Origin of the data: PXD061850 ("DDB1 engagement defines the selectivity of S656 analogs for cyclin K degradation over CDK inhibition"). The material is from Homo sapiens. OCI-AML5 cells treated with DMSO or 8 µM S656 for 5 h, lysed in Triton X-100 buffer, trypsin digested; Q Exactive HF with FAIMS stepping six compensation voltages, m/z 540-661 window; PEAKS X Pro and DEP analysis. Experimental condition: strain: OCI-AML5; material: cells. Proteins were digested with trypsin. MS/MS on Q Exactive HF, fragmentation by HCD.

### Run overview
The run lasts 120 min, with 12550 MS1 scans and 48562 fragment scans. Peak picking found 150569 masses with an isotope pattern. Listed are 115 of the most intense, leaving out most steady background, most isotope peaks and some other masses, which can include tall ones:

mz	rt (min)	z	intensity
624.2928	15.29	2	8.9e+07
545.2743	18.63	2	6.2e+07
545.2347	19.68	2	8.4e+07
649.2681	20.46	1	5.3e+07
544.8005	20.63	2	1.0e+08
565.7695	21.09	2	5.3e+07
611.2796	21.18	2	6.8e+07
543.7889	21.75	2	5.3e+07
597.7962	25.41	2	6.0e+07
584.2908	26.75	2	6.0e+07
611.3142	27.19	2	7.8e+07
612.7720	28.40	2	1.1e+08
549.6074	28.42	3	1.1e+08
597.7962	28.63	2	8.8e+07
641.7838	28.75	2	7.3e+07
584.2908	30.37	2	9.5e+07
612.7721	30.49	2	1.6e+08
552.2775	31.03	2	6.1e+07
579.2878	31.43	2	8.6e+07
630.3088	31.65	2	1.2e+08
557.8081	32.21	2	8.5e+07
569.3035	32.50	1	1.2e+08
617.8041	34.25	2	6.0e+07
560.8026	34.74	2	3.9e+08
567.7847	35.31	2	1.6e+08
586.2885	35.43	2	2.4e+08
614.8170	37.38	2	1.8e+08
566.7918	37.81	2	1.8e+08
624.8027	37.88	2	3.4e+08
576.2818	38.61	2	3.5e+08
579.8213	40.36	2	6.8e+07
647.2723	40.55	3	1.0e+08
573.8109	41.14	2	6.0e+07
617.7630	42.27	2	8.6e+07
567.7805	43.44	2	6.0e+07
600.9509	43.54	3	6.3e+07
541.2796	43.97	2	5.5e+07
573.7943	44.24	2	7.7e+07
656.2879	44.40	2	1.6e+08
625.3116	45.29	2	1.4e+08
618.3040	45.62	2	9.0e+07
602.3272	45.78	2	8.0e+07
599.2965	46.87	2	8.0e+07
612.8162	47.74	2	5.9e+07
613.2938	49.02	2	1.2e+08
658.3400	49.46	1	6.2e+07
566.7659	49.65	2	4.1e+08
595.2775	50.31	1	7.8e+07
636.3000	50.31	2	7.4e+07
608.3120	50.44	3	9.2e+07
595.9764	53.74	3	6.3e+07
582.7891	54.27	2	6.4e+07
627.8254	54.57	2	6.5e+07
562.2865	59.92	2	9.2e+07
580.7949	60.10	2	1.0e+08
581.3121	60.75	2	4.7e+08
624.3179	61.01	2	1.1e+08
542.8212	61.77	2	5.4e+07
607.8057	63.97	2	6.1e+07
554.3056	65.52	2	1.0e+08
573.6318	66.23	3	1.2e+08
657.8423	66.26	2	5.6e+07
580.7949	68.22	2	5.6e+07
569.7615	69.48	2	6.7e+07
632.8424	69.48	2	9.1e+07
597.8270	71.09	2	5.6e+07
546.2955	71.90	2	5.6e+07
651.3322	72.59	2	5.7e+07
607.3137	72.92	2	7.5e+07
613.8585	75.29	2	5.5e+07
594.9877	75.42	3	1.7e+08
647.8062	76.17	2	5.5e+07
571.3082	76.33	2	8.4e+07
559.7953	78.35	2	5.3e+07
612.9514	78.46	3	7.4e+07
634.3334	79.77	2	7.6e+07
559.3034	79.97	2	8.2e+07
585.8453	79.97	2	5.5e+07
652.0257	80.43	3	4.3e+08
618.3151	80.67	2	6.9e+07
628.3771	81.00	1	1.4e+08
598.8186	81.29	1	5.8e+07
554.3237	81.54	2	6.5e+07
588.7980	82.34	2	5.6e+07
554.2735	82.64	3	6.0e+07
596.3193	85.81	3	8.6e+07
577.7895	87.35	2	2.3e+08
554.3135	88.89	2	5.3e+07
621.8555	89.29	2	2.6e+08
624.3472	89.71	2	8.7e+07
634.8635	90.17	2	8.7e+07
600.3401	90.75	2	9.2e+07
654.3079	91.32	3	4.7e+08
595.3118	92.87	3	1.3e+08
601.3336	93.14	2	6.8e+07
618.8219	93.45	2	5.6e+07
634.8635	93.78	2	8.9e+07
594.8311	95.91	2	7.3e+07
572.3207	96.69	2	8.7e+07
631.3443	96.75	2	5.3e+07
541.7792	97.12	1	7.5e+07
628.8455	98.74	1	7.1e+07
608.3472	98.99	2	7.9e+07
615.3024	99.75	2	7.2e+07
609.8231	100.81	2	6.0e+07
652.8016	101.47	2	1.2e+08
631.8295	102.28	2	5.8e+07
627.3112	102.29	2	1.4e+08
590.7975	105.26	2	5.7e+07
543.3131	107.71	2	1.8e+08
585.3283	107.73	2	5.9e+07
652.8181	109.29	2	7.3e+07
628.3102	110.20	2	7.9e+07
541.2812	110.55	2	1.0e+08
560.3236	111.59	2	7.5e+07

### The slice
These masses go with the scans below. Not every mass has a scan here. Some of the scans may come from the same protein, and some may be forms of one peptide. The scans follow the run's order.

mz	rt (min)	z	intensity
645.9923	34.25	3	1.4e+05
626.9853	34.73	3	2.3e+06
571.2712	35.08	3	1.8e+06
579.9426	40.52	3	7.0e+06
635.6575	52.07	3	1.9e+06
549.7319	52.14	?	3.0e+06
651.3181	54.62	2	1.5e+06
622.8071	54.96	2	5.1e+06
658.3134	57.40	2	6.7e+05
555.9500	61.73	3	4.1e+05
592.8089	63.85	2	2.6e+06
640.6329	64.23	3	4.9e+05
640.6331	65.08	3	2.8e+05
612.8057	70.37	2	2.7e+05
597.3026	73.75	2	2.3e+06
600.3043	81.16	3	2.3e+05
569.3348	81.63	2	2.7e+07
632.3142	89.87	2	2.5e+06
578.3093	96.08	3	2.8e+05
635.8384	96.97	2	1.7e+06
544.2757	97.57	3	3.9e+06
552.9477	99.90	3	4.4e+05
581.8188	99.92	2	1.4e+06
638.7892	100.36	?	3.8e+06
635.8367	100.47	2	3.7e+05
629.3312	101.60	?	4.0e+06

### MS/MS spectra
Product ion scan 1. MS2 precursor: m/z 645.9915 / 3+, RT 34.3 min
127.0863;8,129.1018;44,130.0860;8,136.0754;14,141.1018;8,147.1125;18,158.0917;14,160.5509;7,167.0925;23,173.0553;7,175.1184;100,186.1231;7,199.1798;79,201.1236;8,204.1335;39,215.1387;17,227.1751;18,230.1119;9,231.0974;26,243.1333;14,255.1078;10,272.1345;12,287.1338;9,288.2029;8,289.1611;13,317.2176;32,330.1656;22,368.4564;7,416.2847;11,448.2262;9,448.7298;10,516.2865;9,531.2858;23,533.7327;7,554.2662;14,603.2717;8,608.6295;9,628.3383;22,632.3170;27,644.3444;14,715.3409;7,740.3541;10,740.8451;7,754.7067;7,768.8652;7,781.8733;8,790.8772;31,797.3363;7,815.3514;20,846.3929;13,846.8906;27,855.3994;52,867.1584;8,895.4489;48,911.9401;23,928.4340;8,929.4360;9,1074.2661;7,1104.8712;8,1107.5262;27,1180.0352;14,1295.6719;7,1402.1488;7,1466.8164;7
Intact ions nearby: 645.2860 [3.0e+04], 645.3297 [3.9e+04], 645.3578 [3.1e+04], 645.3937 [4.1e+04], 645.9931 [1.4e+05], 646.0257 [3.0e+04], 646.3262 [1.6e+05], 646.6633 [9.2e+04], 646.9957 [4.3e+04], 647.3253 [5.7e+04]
Explained peaks: 175.1184: y1+; 199.1798: a2+; 855.3994: y14++; 895.4489: y7+; 790.8772: y13++; 1107.5262: y9+; 632.3170: y10++; 846.8906: y14-NH3++; 231.0974: int ET; 911.9401: y15++; 227.1751: b2+; 215.1387: int LE-CO; 644.3444: y5+; 554.2662: y9++; 243.1333: int LE; 158.0917: y1-NH3+; 846.3929: y14-H2O++; 272.1345: int DR; 740.3541: y12++; 448.7298: y7++ isotope; 448.2262: y7++; 516.2865: y4+; 781.8733: y13-H2O++; 288.2029: y2+; 173.0553: int DG
Best hit: LLETTDRPDGH(cam)QNNLR (prob. 0.75)

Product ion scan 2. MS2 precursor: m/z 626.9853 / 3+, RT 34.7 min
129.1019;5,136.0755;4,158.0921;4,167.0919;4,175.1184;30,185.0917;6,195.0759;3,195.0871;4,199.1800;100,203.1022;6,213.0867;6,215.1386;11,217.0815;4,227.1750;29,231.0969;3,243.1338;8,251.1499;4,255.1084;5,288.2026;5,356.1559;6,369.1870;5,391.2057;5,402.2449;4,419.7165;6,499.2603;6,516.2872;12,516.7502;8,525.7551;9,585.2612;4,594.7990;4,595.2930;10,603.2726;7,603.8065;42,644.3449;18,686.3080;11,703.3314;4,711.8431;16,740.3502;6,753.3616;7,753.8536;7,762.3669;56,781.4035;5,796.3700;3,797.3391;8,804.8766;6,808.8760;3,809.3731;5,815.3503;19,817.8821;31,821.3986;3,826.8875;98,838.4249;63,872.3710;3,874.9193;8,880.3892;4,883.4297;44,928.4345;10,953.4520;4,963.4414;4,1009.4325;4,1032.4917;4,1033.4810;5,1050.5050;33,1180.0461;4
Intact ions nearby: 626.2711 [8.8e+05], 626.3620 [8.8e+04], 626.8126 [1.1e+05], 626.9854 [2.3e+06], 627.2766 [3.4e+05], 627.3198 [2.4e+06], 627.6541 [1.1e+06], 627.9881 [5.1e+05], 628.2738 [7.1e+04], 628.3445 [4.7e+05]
Explained peaks: 199.1800: a2+; 826.8875: y14++; 838.4249: y7+; 762.3669: y13++; 883.4297: y15++; 603.8065: y10++; 1050.5050: y9+; 817.8821: y14-H2O++; 175.1184: y1+; 227.1750: b2+; 644.3449: y5+; 711.8431: y12++; 516.2872: y4+; 215.1386: int LE-CO; 595.2930: y10-NH3++; 525.7551: y9++; 874.9193: y15-NH3++; 243.1338: int LE; 516.7502: y9-H2O++; 753.8536: y13-NH3++; 753.3616: y13-H2O++; 213.0867: int PD; 203.1022: int TT; 185.0917: int PD-CO; 419.7165: y7++; 499.2603: y4-NH3+; 369.1870: int DRP; 391.2057: y6++; 288.2026: y2+; 781.4035: y6+; 1033.4810: y9-NH3+; 158.0921: y1-NH3+; 594.7990: y10-H2O++; 1032.4917: y9-H2O+; 195.0871: int GH; 703.3314: y12-NH3++; 953.4520: y8+; 167.0919: int GH-CO; 402.2449: y3+; 217.0815: int TD; 231.0969: int ET; 821.3986: y7-NH3+; 796.3700: b14++
Best hit: LLETTDRPDGHQNNLR (prob. 0.99)

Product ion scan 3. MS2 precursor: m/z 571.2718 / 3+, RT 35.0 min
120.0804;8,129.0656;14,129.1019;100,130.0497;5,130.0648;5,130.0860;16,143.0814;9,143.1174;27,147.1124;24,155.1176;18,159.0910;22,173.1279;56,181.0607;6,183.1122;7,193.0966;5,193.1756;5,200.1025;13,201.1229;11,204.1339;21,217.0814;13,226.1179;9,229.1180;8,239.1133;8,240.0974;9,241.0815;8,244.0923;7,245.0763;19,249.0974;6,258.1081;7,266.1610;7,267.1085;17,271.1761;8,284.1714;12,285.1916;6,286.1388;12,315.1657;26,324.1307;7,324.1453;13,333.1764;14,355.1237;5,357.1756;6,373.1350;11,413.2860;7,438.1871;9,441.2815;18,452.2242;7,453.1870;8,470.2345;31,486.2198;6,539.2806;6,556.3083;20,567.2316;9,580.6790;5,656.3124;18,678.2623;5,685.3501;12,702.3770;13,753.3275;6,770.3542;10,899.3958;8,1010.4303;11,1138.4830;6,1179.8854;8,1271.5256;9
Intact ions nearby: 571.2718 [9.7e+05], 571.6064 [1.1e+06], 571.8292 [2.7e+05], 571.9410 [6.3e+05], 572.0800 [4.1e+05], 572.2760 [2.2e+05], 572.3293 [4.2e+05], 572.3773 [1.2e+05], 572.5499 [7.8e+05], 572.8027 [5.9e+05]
Explained peaks: 129.1019: y1-H2O+; 470.2345: y4+; 315.1657: y3-H2O+; 147.1124: y1+; 159.0910: imm W; 204.1339: y2+; 556.3083: b6+; 441.2815: b5+; 656.3124: y5+; 130.0860: y1-NH3+; 333.1764: y3+; 200.1025: int AAG; 286.1388: int GID; 685.3501: b7+; 1010.4303: y8-NH3+; 373.1350: int DEQ; 770.3542: y6+; 567.2316: int ENWH; 438.1871: int NWH; 1271.5256: y10+; 453.1870: int WHE; 899.3958: y7+; 271.1761: b3+; 452.2242: y4-H2O+; 413.2860: a5+; 183.1122: b2-NH3+; 324.1307: int HEG; 357.1756: int AGID; 539.2806: b6-NH3+; 486.2198: int IDEQ; 753.3275: y6-NH3+; 1138.4830: y9-H2O+; 355.1237: int DEQ-H2O
Best hit: KAAGIDEQENWHEGK (prob. 0.99)

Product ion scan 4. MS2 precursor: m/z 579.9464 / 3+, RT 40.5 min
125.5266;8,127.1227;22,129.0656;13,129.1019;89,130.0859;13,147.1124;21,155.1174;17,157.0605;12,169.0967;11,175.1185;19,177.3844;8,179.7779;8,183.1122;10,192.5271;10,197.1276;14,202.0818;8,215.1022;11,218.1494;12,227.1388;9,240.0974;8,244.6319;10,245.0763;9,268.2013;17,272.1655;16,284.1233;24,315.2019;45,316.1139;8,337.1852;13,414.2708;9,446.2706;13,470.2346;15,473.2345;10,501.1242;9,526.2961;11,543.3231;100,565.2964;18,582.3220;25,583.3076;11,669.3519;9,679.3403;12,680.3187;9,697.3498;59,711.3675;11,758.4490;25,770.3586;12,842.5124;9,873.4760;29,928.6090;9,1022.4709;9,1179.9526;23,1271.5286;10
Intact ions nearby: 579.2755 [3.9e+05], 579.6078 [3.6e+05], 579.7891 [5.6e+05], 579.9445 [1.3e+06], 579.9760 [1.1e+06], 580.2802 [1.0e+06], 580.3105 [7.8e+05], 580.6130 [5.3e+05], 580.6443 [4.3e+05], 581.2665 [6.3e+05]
Compared with scan 3, this peptide measures about 26.02 Da heavier. The peaks in common include scan 3's y1+, y4+, y6+ and y10+. Moved by the same mass: that scan's b6+ to 582.3220, b7+ to 711.3675.
Explained peaks: 129.1019: y1-H2O+; 582.3220: b6+; 127.1227: a1+; 147.1124: y1+; 565.2964: b6-NH3+; 155.1174: b1+; 470.2346: y4+; 337.1852: b4-NH3+; 130.0859: y1-NH3+; 770.3586: y6+; 711.3675: b7+; 169.0967: b4-NH3++; 1271.5286: y10+
Best hit: (+26)-KAAGIDEQENWHEGK (prob. 0.80)

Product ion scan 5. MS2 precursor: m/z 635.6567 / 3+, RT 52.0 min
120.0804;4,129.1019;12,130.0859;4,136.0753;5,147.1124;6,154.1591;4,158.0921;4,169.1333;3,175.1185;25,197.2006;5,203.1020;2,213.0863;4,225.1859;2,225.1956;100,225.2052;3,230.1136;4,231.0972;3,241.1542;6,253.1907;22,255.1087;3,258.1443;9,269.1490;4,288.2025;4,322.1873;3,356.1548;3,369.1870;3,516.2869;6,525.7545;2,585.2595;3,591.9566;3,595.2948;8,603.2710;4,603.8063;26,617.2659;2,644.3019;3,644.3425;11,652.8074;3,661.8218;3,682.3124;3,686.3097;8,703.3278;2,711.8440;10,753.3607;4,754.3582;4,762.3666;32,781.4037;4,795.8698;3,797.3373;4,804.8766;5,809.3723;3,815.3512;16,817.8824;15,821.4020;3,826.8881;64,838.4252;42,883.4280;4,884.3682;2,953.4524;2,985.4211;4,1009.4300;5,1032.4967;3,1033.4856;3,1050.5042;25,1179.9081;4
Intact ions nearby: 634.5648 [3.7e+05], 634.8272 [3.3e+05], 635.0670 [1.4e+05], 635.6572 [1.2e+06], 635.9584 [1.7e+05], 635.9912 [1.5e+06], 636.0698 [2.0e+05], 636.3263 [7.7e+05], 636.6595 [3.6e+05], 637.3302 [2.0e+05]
Compared with scan 2, the neutral mass is about 26.01 Da heavier. The peaks in common include scan 2's y8+, y9+, y9++, y10++, y12++, y13++, y14++ and y15++. Moved by the same mass: scan 2's b2+ to 253.1907.
Explained peaks: 225.1956: a2+; 826.8881: y14++; 838.4252: y7+; 762.3666: y13++; 603.8063: y10++; 1050.5042: y9+; 175.1185: y1+; 253.1907: b2+; 817.8824: y14-H2O++; 644.3425: y5+; 711.8440: y12++; 595.2948: y10-NH3++; 516.2869: y4+; 213.0863: int PD; 781.4037: y6+; 158.0921: y1-NH3+; 288.2025: y2+; 753.3607: y13-H2O++; 883.4280: y15++; 821.4020: y7-NH3+; 1032.4967: y9-H2O+; 369.1870: int DRP; 652.8074: y11-NH3++; 231.0972: int ET; 1033.4856: y9-NH3+; 703.3278: y12-NH3++; 953.4524: y8+; 525.7545: y9++; 203.1020: int TT
Best hit: (+26)-LLETTDRPDGHQNNLR (prob. 0.85)

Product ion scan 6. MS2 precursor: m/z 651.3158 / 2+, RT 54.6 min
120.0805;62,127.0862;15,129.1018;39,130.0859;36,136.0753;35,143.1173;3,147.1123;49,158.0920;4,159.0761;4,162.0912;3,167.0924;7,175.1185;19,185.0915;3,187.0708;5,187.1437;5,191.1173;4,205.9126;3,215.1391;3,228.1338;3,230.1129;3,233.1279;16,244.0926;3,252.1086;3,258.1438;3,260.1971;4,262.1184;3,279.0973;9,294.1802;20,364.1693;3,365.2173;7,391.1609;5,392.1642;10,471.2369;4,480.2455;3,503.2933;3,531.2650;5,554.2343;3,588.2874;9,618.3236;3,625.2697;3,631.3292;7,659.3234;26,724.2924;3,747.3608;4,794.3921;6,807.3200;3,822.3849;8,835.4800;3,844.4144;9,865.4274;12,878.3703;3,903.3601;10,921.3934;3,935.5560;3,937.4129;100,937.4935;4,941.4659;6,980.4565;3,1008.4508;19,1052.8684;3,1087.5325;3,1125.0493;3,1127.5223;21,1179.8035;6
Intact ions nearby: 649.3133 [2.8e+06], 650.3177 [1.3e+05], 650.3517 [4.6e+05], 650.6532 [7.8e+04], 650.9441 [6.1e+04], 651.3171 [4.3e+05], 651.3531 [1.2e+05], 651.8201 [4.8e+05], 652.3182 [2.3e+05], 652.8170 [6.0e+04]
Explained peaks: 937.4129: b8+; 120.0805: imm F; 147.1123: y1+; 129.1018: y1-H2O+; 130.0859: y1-NH3+; 136.0753: imm Y; 659.3234: b6+; 294.1802: y2+; 1008.4508: b9+; 279.0973: int YD; 588.2874: b5+; 822.3849: b7+; 365.2173: y3+; 631.3292: a6+; 794.3921: a7+; 187.0708: int DA; 531.2650: b4+; 159.0761: int DA-CO; 480.2455: y4+; 980.4565: a9+
Best hit: (cam)-RPGYGAYDAFK (prob. 0.60)

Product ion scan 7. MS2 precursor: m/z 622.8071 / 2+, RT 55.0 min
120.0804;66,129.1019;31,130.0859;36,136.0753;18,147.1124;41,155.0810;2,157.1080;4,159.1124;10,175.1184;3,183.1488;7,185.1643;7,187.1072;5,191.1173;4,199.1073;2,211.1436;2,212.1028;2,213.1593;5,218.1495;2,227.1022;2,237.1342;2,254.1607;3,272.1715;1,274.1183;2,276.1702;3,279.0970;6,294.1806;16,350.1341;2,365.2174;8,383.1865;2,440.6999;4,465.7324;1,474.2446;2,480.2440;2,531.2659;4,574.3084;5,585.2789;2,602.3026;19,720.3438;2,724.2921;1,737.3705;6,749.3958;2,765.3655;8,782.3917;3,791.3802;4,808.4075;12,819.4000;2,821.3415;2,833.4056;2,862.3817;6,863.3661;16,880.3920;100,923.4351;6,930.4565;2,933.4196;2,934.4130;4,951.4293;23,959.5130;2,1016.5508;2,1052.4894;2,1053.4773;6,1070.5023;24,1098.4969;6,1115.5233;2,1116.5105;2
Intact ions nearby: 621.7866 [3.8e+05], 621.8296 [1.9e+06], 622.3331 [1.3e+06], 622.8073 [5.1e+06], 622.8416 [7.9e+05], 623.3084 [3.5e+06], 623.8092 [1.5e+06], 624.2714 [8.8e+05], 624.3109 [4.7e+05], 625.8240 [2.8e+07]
Explained peaks: 880.3920: b8+; 120.0804: imm F; 147.1124: y1+; 130.0859: y1-NH3+; 129.1019: y1-H2O+; 1070.5023: a10+; 951.4293: b9+; 602.3026: b6+; 136.0753: imm Y; 294.1806: y2+; 863.3661: b8-NH3+; 365.2174: y3+; 765.3655: b7+; 737.3705: a7+; 1098.4969: b10+; 279.0970: int YD; 862.3817: b8-H2O+; 923.4351: a9+; 574.3084: a6+; 440.6999: b8++; 531.2659: b5+; 254.1607: b2+; 276.1702: y2-H2O+; 155.0810: int PG; 350.1341: int AYD; 933.4196: b9-H2O+; 474.2446: b4+; 480.2440: y4+; 237.1342: b2-NH3+; 585.2789: b6-NH3+; 383.1865: b7++
Best hit: RPGYGAYDAFK (prob. 0.99)

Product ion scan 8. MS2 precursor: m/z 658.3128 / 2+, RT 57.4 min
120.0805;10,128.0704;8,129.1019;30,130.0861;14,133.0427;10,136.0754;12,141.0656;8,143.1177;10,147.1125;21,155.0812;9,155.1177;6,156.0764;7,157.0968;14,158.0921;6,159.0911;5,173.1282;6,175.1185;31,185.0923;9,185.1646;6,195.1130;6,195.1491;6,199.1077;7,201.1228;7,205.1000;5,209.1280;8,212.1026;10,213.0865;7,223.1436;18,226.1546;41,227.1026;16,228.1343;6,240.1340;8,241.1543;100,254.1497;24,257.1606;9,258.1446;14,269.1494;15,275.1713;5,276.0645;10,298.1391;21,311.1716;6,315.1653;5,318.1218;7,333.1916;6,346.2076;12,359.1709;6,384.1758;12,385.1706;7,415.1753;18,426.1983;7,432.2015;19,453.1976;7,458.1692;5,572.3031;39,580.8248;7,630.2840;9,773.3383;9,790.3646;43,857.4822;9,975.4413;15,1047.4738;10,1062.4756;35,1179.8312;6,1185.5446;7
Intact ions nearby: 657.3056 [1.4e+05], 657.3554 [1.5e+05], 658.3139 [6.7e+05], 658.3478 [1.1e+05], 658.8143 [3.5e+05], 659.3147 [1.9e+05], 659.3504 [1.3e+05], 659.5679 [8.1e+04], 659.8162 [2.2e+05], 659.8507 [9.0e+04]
Explained peaks: 790.3646: y6+; 226.1546: a2+; 1062.4756: y9+; 175.1185: y1+; 254.1497: b2+; 432.2015: y3+; 415.1753: y3-NH3+; 975.4413: y8+; 258.1446: int LSG; 120.0805: imm F; 133.0427: imm C(cam); 773.3383: y6-NH3+; 240.1340: int LSG-H2O; 141.0656: b1+; 318.1218: y2-NH3+; 359.1709: int PNF; 158.0921: y1-NH3+
Best hit: (+26)-NLSGQPNFPC(cam)R (prob. 0.85)

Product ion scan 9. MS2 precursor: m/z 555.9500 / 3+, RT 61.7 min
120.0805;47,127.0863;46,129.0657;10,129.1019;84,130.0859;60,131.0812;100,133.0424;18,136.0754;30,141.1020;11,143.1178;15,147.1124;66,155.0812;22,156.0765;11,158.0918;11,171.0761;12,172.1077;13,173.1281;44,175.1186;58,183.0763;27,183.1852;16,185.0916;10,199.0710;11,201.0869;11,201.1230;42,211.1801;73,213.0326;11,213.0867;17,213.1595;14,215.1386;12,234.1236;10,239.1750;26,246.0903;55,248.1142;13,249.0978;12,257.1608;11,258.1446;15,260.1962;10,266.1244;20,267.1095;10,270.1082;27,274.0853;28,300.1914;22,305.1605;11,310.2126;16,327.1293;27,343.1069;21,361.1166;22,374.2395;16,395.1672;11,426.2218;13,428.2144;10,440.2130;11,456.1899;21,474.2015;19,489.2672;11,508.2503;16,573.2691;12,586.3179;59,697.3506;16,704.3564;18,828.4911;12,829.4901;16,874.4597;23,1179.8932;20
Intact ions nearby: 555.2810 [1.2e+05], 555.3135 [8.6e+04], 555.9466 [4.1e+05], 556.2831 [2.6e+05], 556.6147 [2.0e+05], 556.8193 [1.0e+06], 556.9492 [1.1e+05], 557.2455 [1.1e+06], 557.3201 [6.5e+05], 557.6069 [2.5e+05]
Explained peaks: 129.1019: y1-H2O+; 147.1124: y1+; 130.0859: y1-NH3+; 586.3179: y5+; 246.0903: a2+; 274.0853: b2+; 327.1293: int PDN; 361.1166: b3+; 300.1914: int SLV; 456.1899: b4-H2O+; 343.1069: b3-H2O+; 474.2015: b4+; 133.0424: imm C(cam); 697.3506: y6-NH3+; 508.2503: int LEHQ; 374.2395: y3+; 426.2218: y7++; 573.2691: b5+; 395.1672: int EHQ; 440.2130: int PDNI; 489.2672: y4+; 260.1962: y2+
Best hit: (+26)-SC(cam)SLVLEHQPDNIK (prob. 0.90)

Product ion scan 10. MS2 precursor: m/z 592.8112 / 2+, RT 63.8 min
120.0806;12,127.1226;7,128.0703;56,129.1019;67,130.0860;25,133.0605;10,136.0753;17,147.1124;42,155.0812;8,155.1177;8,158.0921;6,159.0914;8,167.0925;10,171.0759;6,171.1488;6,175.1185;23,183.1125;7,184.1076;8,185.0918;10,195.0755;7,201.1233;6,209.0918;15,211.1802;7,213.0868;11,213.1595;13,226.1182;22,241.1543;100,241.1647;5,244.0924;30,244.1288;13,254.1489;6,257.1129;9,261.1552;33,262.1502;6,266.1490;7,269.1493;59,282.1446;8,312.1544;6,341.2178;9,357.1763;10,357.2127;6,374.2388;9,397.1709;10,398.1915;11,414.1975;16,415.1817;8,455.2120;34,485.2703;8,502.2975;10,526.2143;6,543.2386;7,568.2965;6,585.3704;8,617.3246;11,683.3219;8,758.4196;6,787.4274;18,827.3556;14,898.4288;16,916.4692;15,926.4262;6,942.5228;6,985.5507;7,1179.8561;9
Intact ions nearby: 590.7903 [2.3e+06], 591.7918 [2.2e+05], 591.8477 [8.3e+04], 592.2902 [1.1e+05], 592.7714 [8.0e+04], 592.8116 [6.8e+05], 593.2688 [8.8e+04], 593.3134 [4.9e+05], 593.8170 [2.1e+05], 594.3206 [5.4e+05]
Explained peaks: 241.1543: a2+; 129.1019: y1-H2O+; 269.1493: b2+; 147.1124: y1+; 455.2120: b4+; 261.1552: y2+; 244.0924: int DQ; 130.0860: y1-NH3+; 787.4274: y7+; 414.1975: int GLDQ; 916.4692: y8+; 244.1288: y2-NH3+; 617.3246: y5+; 398.1915: b3+; 357.1763: int LDQ; 502.2975: y4+; 374.2388: y3+; 415.1817: int EGLD; 485.2703: y4-NH3+; 683.3219: b6+; 357.2127: y3-NH3+; 568.2965: b5+
Best hit: (+26)-IEEGLDQINK (prob. 0.90)

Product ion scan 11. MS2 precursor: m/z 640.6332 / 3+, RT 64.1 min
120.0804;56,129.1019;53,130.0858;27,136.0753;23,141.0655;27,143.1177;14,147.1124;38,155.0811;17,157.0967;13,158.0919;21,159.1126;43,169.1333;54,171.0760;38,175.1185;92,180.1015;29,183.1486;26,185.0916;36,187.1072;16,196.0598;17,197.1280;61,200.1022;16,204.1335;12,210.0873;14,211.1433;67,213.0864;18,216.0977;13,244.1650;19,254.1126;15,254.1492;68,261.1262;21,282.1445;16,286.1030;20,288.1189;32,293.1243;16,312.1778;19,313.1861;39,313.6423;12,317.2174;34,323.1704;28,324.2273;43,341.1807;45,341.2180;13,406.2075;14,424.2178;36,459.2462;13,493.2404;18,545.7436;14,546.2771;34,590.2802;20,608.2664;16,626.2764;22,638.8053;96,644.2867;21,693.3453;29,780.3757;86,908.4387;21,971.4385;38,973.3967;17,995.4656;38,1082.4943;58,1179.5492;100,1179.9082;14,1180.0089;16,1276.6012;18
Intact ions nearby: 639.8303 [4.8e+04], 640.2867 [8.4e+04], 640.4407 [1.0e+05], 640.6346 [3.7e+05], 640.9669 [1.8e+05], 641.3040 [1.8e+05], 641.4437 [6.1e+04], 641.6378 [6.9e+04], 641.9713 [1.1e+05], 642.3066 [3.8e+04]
Explained peaks: 1179.5492: y10+; 638.8053: y11++; 175.1185: y1+; 780.3757: y6+; 254.1492: b3+; 197.1280: b2+; 1082.4943: y9+; 120.0804: imm F; 169.1333: a2+; 341.1807: b4+; 313.1861: a4+; 995.4656: y8+; 424.2178: b5-H2O+; 185.0916: int PS; 546.2771: y4+; 693.3453: y5+; 323.1704: b4-H2O+; 626.2764: b7-H2O+; 908.4387: y7+; 644.2867: b7+; 158.0919: y1-NH3+; 590.2802: y10++; 312.1778: y2+; 1276.6012: y11+; 213.0864: int DP; 282.1445: int PPS; 157.0967: int PS-CO; 459.2462: y3+; 216.0977: int SQ
Best hit: (+26)-LGGSTSDPPSSQSFSFHR (prob. 0.90)

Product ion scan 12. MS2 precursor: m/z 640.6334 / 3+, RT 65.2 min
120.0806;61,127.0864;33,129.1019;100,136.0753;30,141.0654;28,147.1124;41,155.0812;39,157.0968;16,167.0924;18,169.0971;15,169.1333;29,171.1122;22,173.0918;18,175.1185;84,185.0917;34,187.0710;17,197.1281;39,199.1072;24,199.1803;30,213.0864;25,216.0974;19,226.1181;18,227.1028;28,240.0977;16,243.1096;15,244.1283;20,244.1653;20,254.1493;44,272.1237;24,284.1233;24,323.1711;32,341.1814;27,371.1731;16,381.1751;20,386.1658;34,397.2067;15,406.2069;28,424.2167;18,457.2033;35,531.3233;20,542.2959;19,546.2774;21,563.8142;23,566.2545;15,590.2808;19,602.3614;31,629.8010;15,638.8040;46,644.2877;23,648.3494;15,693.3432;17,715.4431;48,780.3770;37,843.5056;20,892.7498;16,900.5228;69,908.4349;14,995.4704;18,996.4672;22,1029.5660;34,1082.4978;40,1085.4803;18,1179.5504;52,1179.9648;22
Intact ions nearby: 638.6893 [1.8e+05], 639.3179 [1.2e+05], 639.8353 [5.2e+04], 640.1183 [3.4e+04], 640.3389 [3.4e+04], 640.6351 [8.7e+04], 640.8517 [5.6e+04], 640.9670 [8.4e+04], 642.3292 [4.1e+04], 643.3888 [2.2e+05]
The same precursor as scan 11. Recurring here: that scan's y5+, y6+, y7+, y8+, y9+, y10+, y10++ and y11++.
Explained peaks: 175.1185: y1+; 120.0806: imm F; 1179.5504: y10+; 638.8040: y11++; 254.1493: b3+; 1082.4978: y9+; 197.1281: b2+; 780.3770: y6+; 323.1711: b4-H2O+; 169.1333: a2+; 341.1814: b4+; 272.1237: int PSS; 644.2877: b7+; 996.4672: y8+ isotope; 546.2774: y4+; 590.2808: y10++; 995.4704: y8+; 424.2167: b5-H2O+; 693.3432: y5+; 629.8010: y11-H2O++; 908.4349: y7+
Best hit: (+26)-LGGSTSDPPSSQSFSFHR (prob. 0.90)

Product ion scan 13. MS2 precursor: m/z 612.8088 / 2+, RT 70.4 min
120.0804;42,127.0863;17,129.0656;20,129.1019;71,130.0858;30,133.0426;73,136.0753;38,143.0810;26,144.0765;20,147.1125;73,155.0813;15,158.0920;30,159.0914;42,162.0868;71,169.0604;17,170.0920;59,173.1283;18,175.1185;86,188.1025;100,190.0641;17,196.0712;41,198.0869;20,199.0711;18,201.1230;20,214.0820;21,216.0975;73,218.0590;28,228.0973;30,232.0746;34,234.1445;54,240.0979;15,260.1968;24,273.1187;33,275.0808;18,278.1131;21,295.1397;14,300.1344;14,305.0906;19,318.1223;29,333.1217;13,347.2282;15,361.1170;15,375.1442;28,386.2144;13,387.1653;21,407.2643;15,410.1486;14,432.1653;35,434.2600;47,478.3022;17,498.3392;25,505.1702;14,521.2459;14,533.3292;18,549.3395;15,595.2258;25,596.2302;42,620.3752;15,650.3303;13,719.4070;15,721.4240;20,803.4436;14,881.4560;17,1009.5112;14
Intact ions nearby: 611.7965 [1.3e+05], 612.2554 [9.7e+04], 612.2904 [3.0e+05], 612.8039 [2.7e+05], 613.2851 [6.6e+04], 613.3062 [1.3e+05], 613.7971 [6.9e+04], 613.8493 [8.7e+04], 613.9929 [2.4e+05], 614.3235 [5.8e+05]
Explained peaks: 188.1025: a2+; 216.0975: b2+; 147.1125: y1+; 133.0426: imm C(cam); 129.1019: y1-H2O+; 120.0804: imm F; 273.1187: b3+; 130.0858: y1-NH3+; 260.1968: y2+; 721.4240: y7+; 198.0869: b2-H2O+; 478.3022: y4+; 881.4560: y8+; 620.3752: y6+; 407.2643: y3+; 549.3395: y5+; 1009.5112: y10+; 333.1217: int AC(cam)T
Best hit: (cam)-SAGAC(cam)TAAAFLK (prob. 0.65)

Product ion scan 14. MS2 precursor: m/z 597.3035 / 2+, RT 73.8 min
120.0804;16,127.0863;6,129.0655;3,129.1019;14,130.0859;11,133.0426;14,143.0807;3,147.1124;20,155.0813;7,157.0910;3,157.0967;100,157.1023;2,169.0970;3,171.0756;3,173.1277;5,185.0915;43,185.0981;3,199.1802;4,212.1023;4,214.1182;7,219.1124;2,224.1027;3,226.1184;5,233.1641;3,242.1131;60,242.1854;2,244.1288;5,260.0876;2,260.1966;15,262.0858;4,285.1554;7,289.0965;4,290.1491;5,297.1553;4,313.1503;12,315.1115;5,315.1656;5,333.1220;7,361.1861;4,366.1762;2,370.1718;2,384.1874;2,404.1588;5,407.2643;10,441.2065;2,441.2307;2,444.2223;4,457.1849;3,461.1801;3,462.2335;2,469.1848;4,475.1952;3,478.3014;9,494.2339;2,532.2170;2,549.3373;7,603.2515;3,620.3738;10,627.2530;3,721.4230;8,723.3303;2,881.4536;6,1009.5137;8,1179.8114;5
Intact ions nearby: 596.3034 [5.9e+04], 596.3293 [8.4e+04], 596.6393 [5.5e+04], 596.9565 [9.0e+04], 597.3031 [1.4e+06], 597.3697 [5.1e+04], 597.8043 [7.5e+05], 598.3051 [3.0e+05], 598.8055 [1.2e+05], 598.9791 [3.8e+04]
Explained peaks: 157.0967: a2+; 242.1131: b3+; 185.0915: b2+; 147.1124: y1+; 120.0804: imm F; 260.1966: y2+; 133.0426: imm C(cam); 129.1019: y1-H2O+; 313.1503: b4+; 130.0859: y1-NH3+; 407.2643: y3+; 620.3738: y6+; 478.3014: y4+; 1009.5137: y10+; 721.4230: y7+; 549.3373: y5+; 333.1220: int AC(cam)T; 214.1182: a3+; 285.1554: a4+; 881.4536: y8+; 315.1115: int AC(cam)T-H2O; 244.1288: int TAA; 315.1656: int TAAA; 226.1184: int TAA-H2O; 404.1588: int AC(cam)TA; 290.1491: int AAF; 289.0965: int GAC(cam); 361.1861: int AAAF; 262.0858: int C(cam)T; 627.2530: b7-H2O+; 129.0655: int AG; 224.1027: b3-H2O+; 143.0807: int AA; 219.1124: int AF; 441.2307: y8++; 242.1854: y2-H2O+
Best hit: (+26)-SAGAC(cam)TAAAFLK (prob. 0.85)

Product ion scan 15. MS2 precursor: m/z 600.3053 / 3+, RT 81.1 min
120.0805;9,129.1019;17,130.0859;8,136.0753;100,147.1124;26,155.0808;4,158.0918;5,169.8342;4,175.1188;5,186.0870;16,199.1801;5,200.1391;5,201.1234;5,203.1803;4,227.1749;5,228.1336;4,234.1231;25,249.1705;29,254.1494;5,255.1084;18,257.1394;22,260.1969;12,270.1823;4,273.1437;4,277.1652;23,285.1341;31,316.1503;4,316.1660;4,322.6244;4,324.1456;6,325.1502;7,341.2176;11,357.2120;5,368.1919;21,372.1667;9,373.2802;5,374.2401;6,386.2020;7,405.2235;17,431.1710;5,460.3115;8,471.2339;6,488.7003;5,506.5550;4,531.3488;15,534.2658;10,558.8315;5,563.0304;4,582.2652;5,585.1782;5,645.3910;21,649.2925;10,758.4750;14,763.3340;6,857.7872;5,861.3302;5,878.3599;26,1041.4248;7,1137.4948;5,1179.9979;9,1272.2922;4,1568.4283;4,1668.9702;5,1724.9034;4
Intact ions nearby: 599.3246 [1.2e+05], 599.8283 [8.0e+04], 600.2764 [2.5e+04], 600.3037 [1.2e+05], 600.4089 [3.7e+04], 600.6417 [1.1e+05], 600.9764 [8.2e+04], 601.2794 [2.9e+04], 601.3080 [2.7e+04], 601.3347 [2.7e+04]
Explained peaks: 136.0753: imm Y; 249.1705: a2+; 147.1124: y1+; 878.3599: b7+; 277.1652: b2+; 645.3910: y6+; 405.2235: b3+; 129.1019: y1-H2O+; 186.0870: int NA; 531.3488: y5+; 758.4750: y7+; 260.1969: y2+; 534.2658: b4+; 649.2925: b5+; 460.3115: y4+; 130.0859: y1-NH3+; 325.1502: b5++; 1041.4248: b8+; 386.2020: int INAS; 763.3340: b6+; 227.1749: int LI; 200.1391: int IN-CO; 373.2802: y3+; 431.1710: b7-NH3++; 199.1801: int LI-CO; 201.1234: int SL; 158.0918: int NA-CO; 861.3302: b7-NH3+; 228.1336: int IN
Best hit: (+26)-LHQEDNDYINASLIK (prob. 0.85)

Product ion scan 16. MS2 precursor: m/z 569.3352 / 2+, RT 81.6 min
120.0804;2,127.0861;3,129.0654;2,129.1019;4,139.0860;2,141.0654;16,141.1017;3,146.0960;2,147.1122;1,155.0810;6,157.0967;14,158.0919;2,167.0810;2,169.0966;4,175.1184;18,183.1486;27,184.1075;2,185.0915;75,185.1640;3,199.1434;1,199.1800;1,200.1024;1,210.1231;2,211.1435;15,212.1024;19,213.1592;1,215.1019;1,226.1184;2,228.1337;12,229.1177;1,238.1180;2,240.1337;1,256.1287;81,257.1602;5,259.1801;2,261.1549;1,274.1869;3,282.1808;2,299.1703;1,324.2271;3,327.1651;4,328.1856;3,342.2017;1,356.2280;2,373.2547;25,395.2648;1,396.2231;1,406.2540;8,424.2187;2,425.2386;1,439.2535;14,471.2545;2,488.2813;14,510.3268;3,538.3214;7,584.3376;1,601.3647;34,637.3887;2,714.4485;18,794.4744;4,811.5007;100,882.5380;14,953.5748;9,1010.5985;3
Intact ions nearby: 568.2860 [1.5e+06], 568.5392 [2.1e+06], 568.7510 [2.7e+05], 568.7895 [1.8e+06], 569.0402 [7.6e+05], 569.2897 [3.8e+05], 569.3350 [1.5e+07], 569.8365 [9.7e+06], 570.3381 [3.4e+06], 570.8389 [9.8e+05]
Explained peaks: 811.5007: y7+; 256.1287: b3+; 185.0915: b2+; 601.3647: y5+; 183.1486: int PI-CO; 373.2547: y3+; 714.4485: y6+; 175.1184: y1+; 211.1435: int PI; 882.5380: y8+; 157.0967: a2+; 439.2535: int PIID; 488.2813: y4+; 228.1337: a3+; 953.5748: y9+; 406.2540: y7++; 538.3214: int PIIDV; 257.1602: y2-NH3+; 327.1651: b4+; 169.0966: int AP; 794.4744: y7-NH3+; 324.2271: int PII; 274.1869: y2+; 141.1017: int AP-CO; 1010.5985: y10+; 328.1856: int IDV; 424.2187: b5+; 158.0919: y1-NH3+; 167.0810: b2-H2O+; 471.2545: y4-NH3+; 129.0654: int GA; 282.1808: int API; 637.3887: int PIIDVV; 356.2280: y3-NH3+; 238.1180: b3-H2O+; 342.2017: int IID; 215.1019: int DV; 584.3376: y5-NH3+; 395.2648: int APII; 240.1337: int AAP; 229.1177: int ID; 200.1024: int GAA; 299.1703: a4+; 199.1434: int VV; 396.2231: a5+
Best hit: (+26)-TGAAPIIDVVR (prob. 0.90)

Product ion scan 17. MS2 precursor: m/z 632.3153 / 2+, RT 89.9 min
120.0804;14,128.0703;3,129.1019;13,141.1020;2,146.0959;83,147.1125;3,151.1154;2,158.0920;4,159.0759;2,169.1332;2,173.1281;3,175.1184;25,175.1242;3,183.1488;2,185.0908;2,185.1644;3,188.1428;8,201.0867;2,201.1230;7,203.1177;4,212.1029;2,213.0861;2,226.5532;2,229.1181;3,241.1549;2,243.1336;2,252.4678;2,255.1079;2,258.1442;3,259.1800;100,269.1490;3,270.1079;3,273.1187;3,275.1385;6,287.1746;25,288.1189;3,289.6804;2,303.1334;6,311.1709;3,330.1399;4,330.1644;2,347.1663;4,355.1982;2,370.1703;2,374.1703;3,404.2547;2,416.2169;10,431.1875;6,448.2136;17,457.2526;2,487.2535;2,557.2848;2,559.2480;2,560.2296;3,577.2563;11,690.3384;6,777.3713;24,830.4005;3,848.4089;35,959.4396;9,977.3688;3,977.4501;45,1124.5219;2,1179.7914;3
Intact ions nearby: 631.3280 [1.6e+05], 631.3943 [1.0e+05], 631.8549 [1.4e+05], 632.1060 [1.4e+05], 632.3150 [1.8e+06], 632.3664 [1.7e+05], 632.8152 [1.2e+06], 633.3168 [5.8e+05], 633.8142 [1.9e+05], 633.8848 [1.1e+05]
Explained peaks: 259.1800: a2+; 977.4501: y9+; 848.4089: y8+; 287.1746: b2+; 175.1184: y1+; 777.3713: y7+; 448.2136: y4+; 120.0804: imm F; 577.2563: y5+; 416.2169: b3+; 959.4396: y9-H2O+; 201.1230: int SI; 690.3384: y6+; 431.1875: y4-NH3+; 158.0920: y1-NH3+; 330.1399: y3-NH3+; 347.1663: y3+; 270.1079: int EAS-H2O; 173.1281: int SI-CO; 288.1189: int EAS; 273.1187: y2-NH3+; 560.2296: y5-NH3+; 830.4005: y8-H2O+; 201.0867: int EA; 487.2535: b4+; 159.0759: int AS; 243.1336: int IE; 1124.5219: y10+; 559.2480: y5-H2O+; 330.1644: int SIE
Best hit: (+26)-LFEASIETGDR (prob. 0.85)

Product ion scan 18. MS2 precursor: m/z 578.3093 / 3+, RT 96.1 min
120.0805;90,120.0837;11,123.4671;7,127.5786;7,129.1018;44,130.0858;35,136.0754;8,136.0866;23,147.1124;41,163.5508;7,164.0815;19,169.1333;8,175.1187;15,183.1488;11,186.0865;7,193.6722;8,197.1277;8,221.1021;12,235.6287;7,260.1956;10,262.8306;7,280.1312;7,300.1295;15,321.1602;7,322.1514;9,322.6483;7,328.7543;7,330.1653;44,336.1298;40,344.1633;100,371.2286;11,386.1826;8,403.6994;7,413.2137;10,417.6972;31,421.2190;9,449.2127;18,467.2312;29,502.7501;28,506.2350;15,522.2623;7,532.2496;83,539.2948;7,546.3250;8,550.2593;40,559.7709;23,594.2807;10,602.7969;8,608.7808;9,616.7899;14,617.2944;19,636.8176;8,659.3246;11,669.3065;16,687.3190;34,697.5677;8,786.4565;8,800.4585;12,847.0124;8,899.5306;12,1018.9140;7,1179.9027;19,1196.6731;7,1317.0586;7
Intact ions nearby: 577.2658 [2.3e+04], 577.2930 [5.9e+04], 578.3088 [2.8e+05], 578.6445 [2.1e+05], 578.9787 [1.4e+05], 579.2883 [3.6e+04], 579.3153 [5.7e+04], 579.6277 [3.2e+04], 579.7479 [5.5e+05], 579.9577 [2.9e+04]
Explained peaks: 344.1633: b6++; 120.0805: imm F; 532.2496: b5-H2O+; 129.1018: y1-H2O+; 330.1653: int DLT; 147.1124: y1+; 550.2593: b5+; 336.1298: b3+; 130.0858: y1-NH3+; 687.3190: b6+; 417.6972: b7++; 467.2312: b8++; 502.7501: b9++; 136.0866: a1+; 559.7709: b10++; 617.2944: b11++ isotope; 164.0815: b1+; 449.2127: b4+; 669.3065: b6-H2O+; 300.1295: int ANN; 616.7899: b11++; 899.5306: y8+; 221.1021: b2+; 800.4585: y7+; 659.3246: a6+; 371.2286: y3-NH3+; 413.2137: int ANNL; 260.1956: y2+; 421.2190: a4+; 386.1826: int THF; 186.0865: int AN; 522.2623: a5+
Best hit: (+26)-HGDLTHFVANNLQLK (prob. 0.90)

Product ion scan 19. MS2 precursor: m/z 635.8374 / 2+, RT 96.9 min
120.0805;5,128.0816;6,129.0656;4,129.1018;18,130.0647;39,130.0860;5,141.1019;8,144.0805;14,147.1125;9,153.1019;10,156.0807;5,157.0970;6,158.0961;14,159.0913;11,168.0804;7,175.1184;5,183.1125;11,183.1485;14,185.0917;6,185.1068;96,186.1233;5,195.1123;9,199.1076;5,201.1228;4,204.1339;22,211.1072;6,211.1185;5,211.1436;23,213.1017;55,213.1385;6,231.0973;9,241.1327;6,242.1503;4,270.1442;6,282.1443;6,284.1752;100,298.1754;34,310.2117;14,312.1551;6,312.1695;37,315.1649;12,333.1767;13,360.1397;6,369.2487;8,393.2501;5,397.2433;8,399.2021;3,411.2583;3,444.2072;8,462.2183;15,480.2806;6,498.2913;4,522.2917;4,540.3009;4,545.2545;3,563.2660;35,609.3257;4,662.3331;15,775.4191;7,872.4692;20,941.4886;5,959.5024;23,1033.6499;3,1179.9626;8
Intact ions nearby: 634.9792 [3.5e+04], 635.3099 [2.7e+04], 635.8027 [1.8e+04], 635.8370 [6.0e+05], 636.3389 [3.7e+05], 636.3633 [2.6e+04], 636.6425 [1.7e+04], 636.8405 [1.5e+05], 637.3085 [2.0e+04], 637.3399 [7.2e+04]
Explained peaks: 284.1752: a2+; 312.1695: b2+; 563.2660: y5+; 298.1754: int SPL; 959.5024: y9+; 204.1339: y2+; 872.4692: y8+; 129.1018: y1-H2O+; 462.2183: y4+; 662.3331: y6+; 310.2117: int PLV; 333.1767: y3+; 315.1649: y3-H2O+; 159.0913: imm W; 147.1125: y1+; 444.2072: y4-H2O+; 397.2433: int SPLV; 775.4191: y7+; 360.1397: int TEE; 130.0860: y1-NH3+; 941.4886: y9-H2O+; 186.1233: y2-H2O+; 540.3009: int PLVTE; 545.2545: y5-H2O+; 399.2021: b3+; 411.2583: int PLVT
Best hit: (+26)-VWSPLVTEEGK (prob. 0.80)

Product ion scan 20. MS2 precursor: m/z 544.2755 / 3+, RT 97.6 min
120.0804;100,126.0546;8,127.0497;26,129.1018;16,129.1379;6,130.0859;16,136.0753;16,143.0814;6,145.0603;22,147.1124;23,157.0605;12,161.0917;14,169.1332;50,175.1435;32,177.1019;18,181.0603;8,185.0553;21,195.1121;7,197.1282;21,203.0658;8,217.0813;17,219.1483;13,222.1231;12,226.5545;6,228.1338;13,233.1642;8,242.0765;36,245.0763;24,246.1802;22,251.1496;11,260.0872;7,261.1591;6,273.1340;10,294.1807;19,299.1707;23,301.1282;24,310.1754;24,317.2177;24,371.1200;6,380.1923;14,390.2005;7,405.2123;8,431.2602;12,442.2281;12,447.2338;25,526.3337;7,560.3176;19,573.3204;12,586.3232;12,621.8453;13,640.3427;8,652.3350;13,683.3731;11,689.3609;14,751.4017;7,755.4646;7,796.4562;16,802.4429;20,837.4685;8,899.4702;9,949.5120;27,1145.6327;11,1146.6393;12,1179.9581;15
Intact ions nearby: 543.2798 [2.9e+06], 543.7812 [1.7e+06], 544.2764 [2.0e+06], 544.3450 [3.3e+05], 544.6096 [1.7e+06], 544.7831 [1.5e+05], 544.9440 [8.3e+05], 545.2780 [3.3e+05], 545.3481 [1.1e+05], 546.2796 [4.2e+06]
Explained peaks: 120.0804: imm F; 242.0765: b3-H2O+; 949.5120: y7+; 127.0497: b2-H2O+; 447.2338: y3+; 310.1754: y2+; 147.1124: y1+; 145.0603: b2+; 802.4429: y6+; 560.3176: y4+; 294.1807: int PPV; 130.0859: y1-NH3+; 136.0753: imm Y; 129.1018: y1-H2O+; 380.1923: int EIH; 689.3609: y5+; 621.8453: y10++; 573.3204: y9++; 1146.6393: y9+ isotope; 586.3232: int PVFLE; 683.3731: int PPVFLE; 1145.6327: y9+; 260.0872: b3+; 390.2005: int FLE; 371.1200: b4-H2O+
Best hit: GSDEPPVFLEIHYK (prob. 0.99)

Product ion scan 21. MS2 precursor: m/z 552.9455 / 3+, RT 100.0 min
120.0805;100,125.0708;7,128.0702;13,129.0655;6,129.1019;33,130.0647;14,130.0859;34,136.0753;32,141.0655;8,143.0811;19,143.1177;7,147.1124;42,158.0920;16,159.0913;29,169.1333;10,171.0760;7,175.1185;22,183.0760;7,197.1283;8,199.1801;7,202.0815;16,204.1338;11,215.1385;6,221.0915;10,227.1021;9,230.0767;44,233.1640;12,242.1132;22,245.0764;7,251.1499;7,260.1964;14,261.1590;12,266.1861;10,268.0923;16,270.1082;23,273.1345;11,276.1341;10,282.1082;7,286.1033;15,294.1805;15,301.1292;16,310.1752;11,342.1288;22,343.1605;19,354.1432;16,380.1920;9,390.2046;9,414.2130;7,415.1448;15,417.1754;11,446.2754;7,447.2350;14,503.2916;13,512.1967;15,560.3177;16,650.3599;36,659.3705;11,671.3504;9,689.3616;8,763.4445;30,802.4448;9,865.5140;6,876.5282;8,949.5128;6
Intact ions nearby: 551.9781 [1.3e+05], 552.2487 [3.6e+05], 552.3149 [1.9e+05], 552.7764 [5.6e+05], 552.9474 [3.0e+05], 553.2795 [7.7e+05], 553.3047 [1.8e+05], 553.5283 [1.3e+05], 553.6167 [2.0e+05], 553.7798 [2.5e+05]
Against scan 20, the neutral mass is about 26.01 Da heavier. The peaks in common include scan 20's y1+, y2+, y3+, y4+, y5+, y6+ and y7+. Shifted by that mass: that scan's b2+ to 171.0760, b3+ to 286.1033.
Explained peaks: 120.0805: imm F; 147.1124: y1+; 130.0859: y1-NH3+; 129.1019: y1-H2O+; 136.0753: imm Y; 342.1288: int DEP; 143.0811: a2+; 268.0923: b3-H2O+; 560.3177: y4+; 286.1033: b3+; 294.1805: int PPV; 415.1448: b4+; 512.1967: b5+; 447.2350: y3+; 310.1752: y2+; 671.3504: y5-H2O+; 390.2046: int FLE; 802.4448: y6+; 380.1920: int EIH; 689.3616: y5+; 171.0760: b2+; 414.2130: int IHY; 949.5128: y7+
Best hit: (+26)-GSDEPPVFLEIHYK (prob. 0.90)

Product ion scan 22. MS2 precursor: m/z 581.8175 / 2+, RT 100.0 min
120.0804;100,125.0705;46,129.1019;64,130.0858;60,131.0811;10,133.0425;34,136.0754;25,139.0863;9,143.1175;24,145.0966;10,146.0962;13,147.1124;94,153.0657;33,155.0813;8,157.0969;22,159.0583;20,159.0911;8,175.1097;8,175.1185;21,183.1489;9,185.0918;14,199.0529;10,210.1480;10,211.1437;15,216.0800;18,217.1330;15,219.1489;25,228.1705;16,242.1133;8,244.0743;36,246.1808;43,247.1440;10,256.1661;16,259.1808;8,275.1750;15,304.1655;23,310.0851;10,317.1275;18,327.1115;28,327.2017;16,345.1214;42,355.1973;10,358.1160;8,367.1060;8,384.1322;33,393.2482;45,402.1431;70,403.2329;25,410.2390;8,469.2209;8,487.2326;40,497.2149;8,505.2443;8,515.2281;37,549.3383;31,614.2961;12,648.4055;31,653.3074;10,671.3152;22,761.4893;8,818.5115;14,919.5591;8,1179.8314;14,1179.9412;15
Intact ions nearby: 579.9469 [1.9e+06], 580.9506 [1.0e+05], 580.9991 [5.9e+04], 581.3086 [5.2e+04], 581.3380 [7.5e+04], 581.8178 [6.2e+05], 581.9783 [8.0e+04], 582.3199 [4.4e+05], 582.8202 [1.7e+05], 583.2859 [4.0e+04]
Explained peaks: 120.0804: imm F; 147.1124: y1+; 402.1431: b4+; 129.1019: y1-H2O+; 130.0858: y1-NH3+; 393.2482: y3+; 246.1808: y2+; 345.1214: b3+; 487.2326: a5+; 515.2281: b5+; 244.0743: b2+; 133.0425: imm C(cam); 384.1322: b4-H2O+; 549.3383: y5+; 648.4055: y6+; 327.1115: b3-H2O+; 403.2329: int VGVF; 219.1489: int VF-CO; 304.1655: int GVF; 157.0969: int VG; 671.3152: b7+; 159.0583: a1+; 216.0800: a2+; 317.1275: a3+; 228.1705: y2-H2O+; 327.2017: int GIVG; 256.1661: int VGV; 275.1750: y5++; 818.5115: y8+; 614.2961: b6+; 247.1440: int VF; 653.3074: b7-H2O+; 919.5591: y9+; 761.4893: y7+; 497.2149: b5-H2O+
Best hit: (+26)-C(cam)GTGIVGVFVK (prob. 0.90)

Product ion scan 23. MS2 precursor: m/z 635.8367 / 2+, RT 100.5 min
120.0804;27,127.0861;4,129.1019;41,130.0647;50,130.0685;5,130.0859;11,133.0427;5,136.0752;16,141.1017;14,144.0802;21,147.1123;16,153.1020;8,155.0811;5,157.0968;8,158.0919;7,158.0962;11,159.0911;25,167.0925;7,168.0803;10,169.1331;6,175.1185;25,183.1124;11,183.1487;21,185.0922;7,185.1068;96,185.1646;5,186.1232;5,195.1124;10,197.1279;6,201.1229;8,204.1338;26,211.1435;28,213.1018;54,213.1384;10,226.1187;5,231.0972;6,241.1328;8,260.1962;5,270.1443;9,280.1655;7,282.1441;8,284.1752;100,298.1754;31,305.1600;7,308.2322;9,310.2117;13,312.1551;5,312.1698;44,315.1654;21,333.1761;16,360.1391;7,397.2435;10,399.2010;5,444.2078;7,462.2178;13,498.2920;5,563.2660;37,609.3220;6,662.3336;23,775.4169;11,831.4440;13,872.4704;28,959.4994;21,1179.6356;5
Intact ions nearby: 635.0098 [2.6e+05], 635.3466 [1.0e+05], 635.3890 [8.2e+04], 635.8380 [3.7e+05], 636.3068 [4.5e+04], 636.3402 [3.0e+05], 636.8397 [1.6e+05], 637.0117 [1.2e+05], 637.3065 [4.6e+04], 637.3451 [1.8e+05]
Explained peaks: 284.1752: a2+; 312.1698: b2+; 129.1019: y1-H2O+; 563.2660: y5+; 298.1754: int SPL; 872.4704: y8+; 204.1338: y2+; 159.0911: imm W; 662.3336: y6+; 315.1654: y3-H2O+; 959.4994: y9+; 333.1761: y3+; 147.1123: y1+; 462.2178: y4+; 310.2117: int PLV; 130.0859: y1-NH3+; 775.4169: y7+; 397.2435: int SPLV; 360.1391: int TEE; 444.2078: y4-H2O+; 280.1655: int SPL-H2O; 399.2010: b3+; 186.1232: y2-H2O+
Best hit: (+26)-VWSPLVTEEGK (prob. 0.85)

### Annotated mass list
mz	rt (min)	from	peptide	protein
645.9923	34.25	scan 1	LLETTDRPDGH(cam)QNNLR (uncertain)	KPNB1, if the peptide is right
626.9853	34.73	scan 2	LLETTDRPDGHQNNLR	KPNB1
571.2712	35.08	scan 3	KAAGIDEQENWHEGK	LAP3
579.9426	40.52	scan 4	(+26)-KAAGIDEQENWHEGK (uncertain)	LAP3, if the peptide is right
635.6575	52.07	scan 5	(+26)-LLETTDRPDGHQNNLR	KPNB1
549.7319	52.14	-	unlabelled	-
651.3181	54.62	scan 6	(cam)-RPGYGAYDAFK (uncertain)	EIF2S1, if the peptide is right
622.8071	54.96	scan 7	RPGYGAYDAFK	EIF2S1
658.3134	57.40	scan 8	(+26)-NLSGQPNFPC(cam)R	TM9SF3
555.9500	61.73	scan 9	(+26)-SC(cam)SLVLEHQPDNIK	FKBP8
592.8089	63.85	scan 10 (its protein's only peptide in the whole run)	(+26)-IEEGLDQINK	SNAP23 (rests on one peptide)
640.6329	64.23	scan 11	(+26)-LGGSTSDPPSSQSFSFHR	SNTB1
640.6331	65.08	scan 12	(+26)-LGGSTSDPPSSQSFSFHR	SNTB1
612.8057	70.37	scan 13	(cam)-SAGAC(cam)TAAAFLK (uncertain)	LAP3, if the peptide is right
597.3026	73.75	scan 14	(+26)-SAGAC(cam)TAAAFLK	LAP3
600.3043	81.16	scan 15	(+26)-LHQEDNDYINASLIK	PTPN1
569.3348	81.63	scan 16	(+26)-TGAAPIIDVVR	RPL27A
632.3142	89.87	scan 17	(+26)-LFEASIETGDR	LAP3
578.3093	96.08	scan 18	(+26)-HGDLTHFVANNLQLK	BORCS6
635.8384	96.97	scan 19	(+26)-VWSPLVTEEGK (uncertain)	PDLIM1, if the peptide is right
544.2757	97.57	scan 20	GSDEPPVFLEIHYK	LAP3
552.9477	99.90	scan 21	(+26)-GSDEPPVFLEIHYK	LAP3
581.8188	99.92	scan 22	(+26)-C(cam)GTGIVGVFVK	PDLIM1
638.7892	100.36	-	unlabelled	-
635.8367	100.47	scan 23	(+26)-VWSPLVTEEGK	PDLIM1
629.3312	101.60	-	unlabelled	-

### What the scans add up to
- Scans 3, 14, 17, 20 and 21: 4 peptides of Cytosol aminopeptidase (LAP3, P28838). These scans cover residues 104-118, 254-267, 418-428 and 458-469 of its 519 residues. Scans 4 and 13 may belong here too.
- Scans 22 and 23: 2 peptides of PDZ and LIM domain protein 1 (PDLIM1, O00151). These scans cover residues 88-98 and 263-273 of its 329 residues. Scan 19 may belong here too.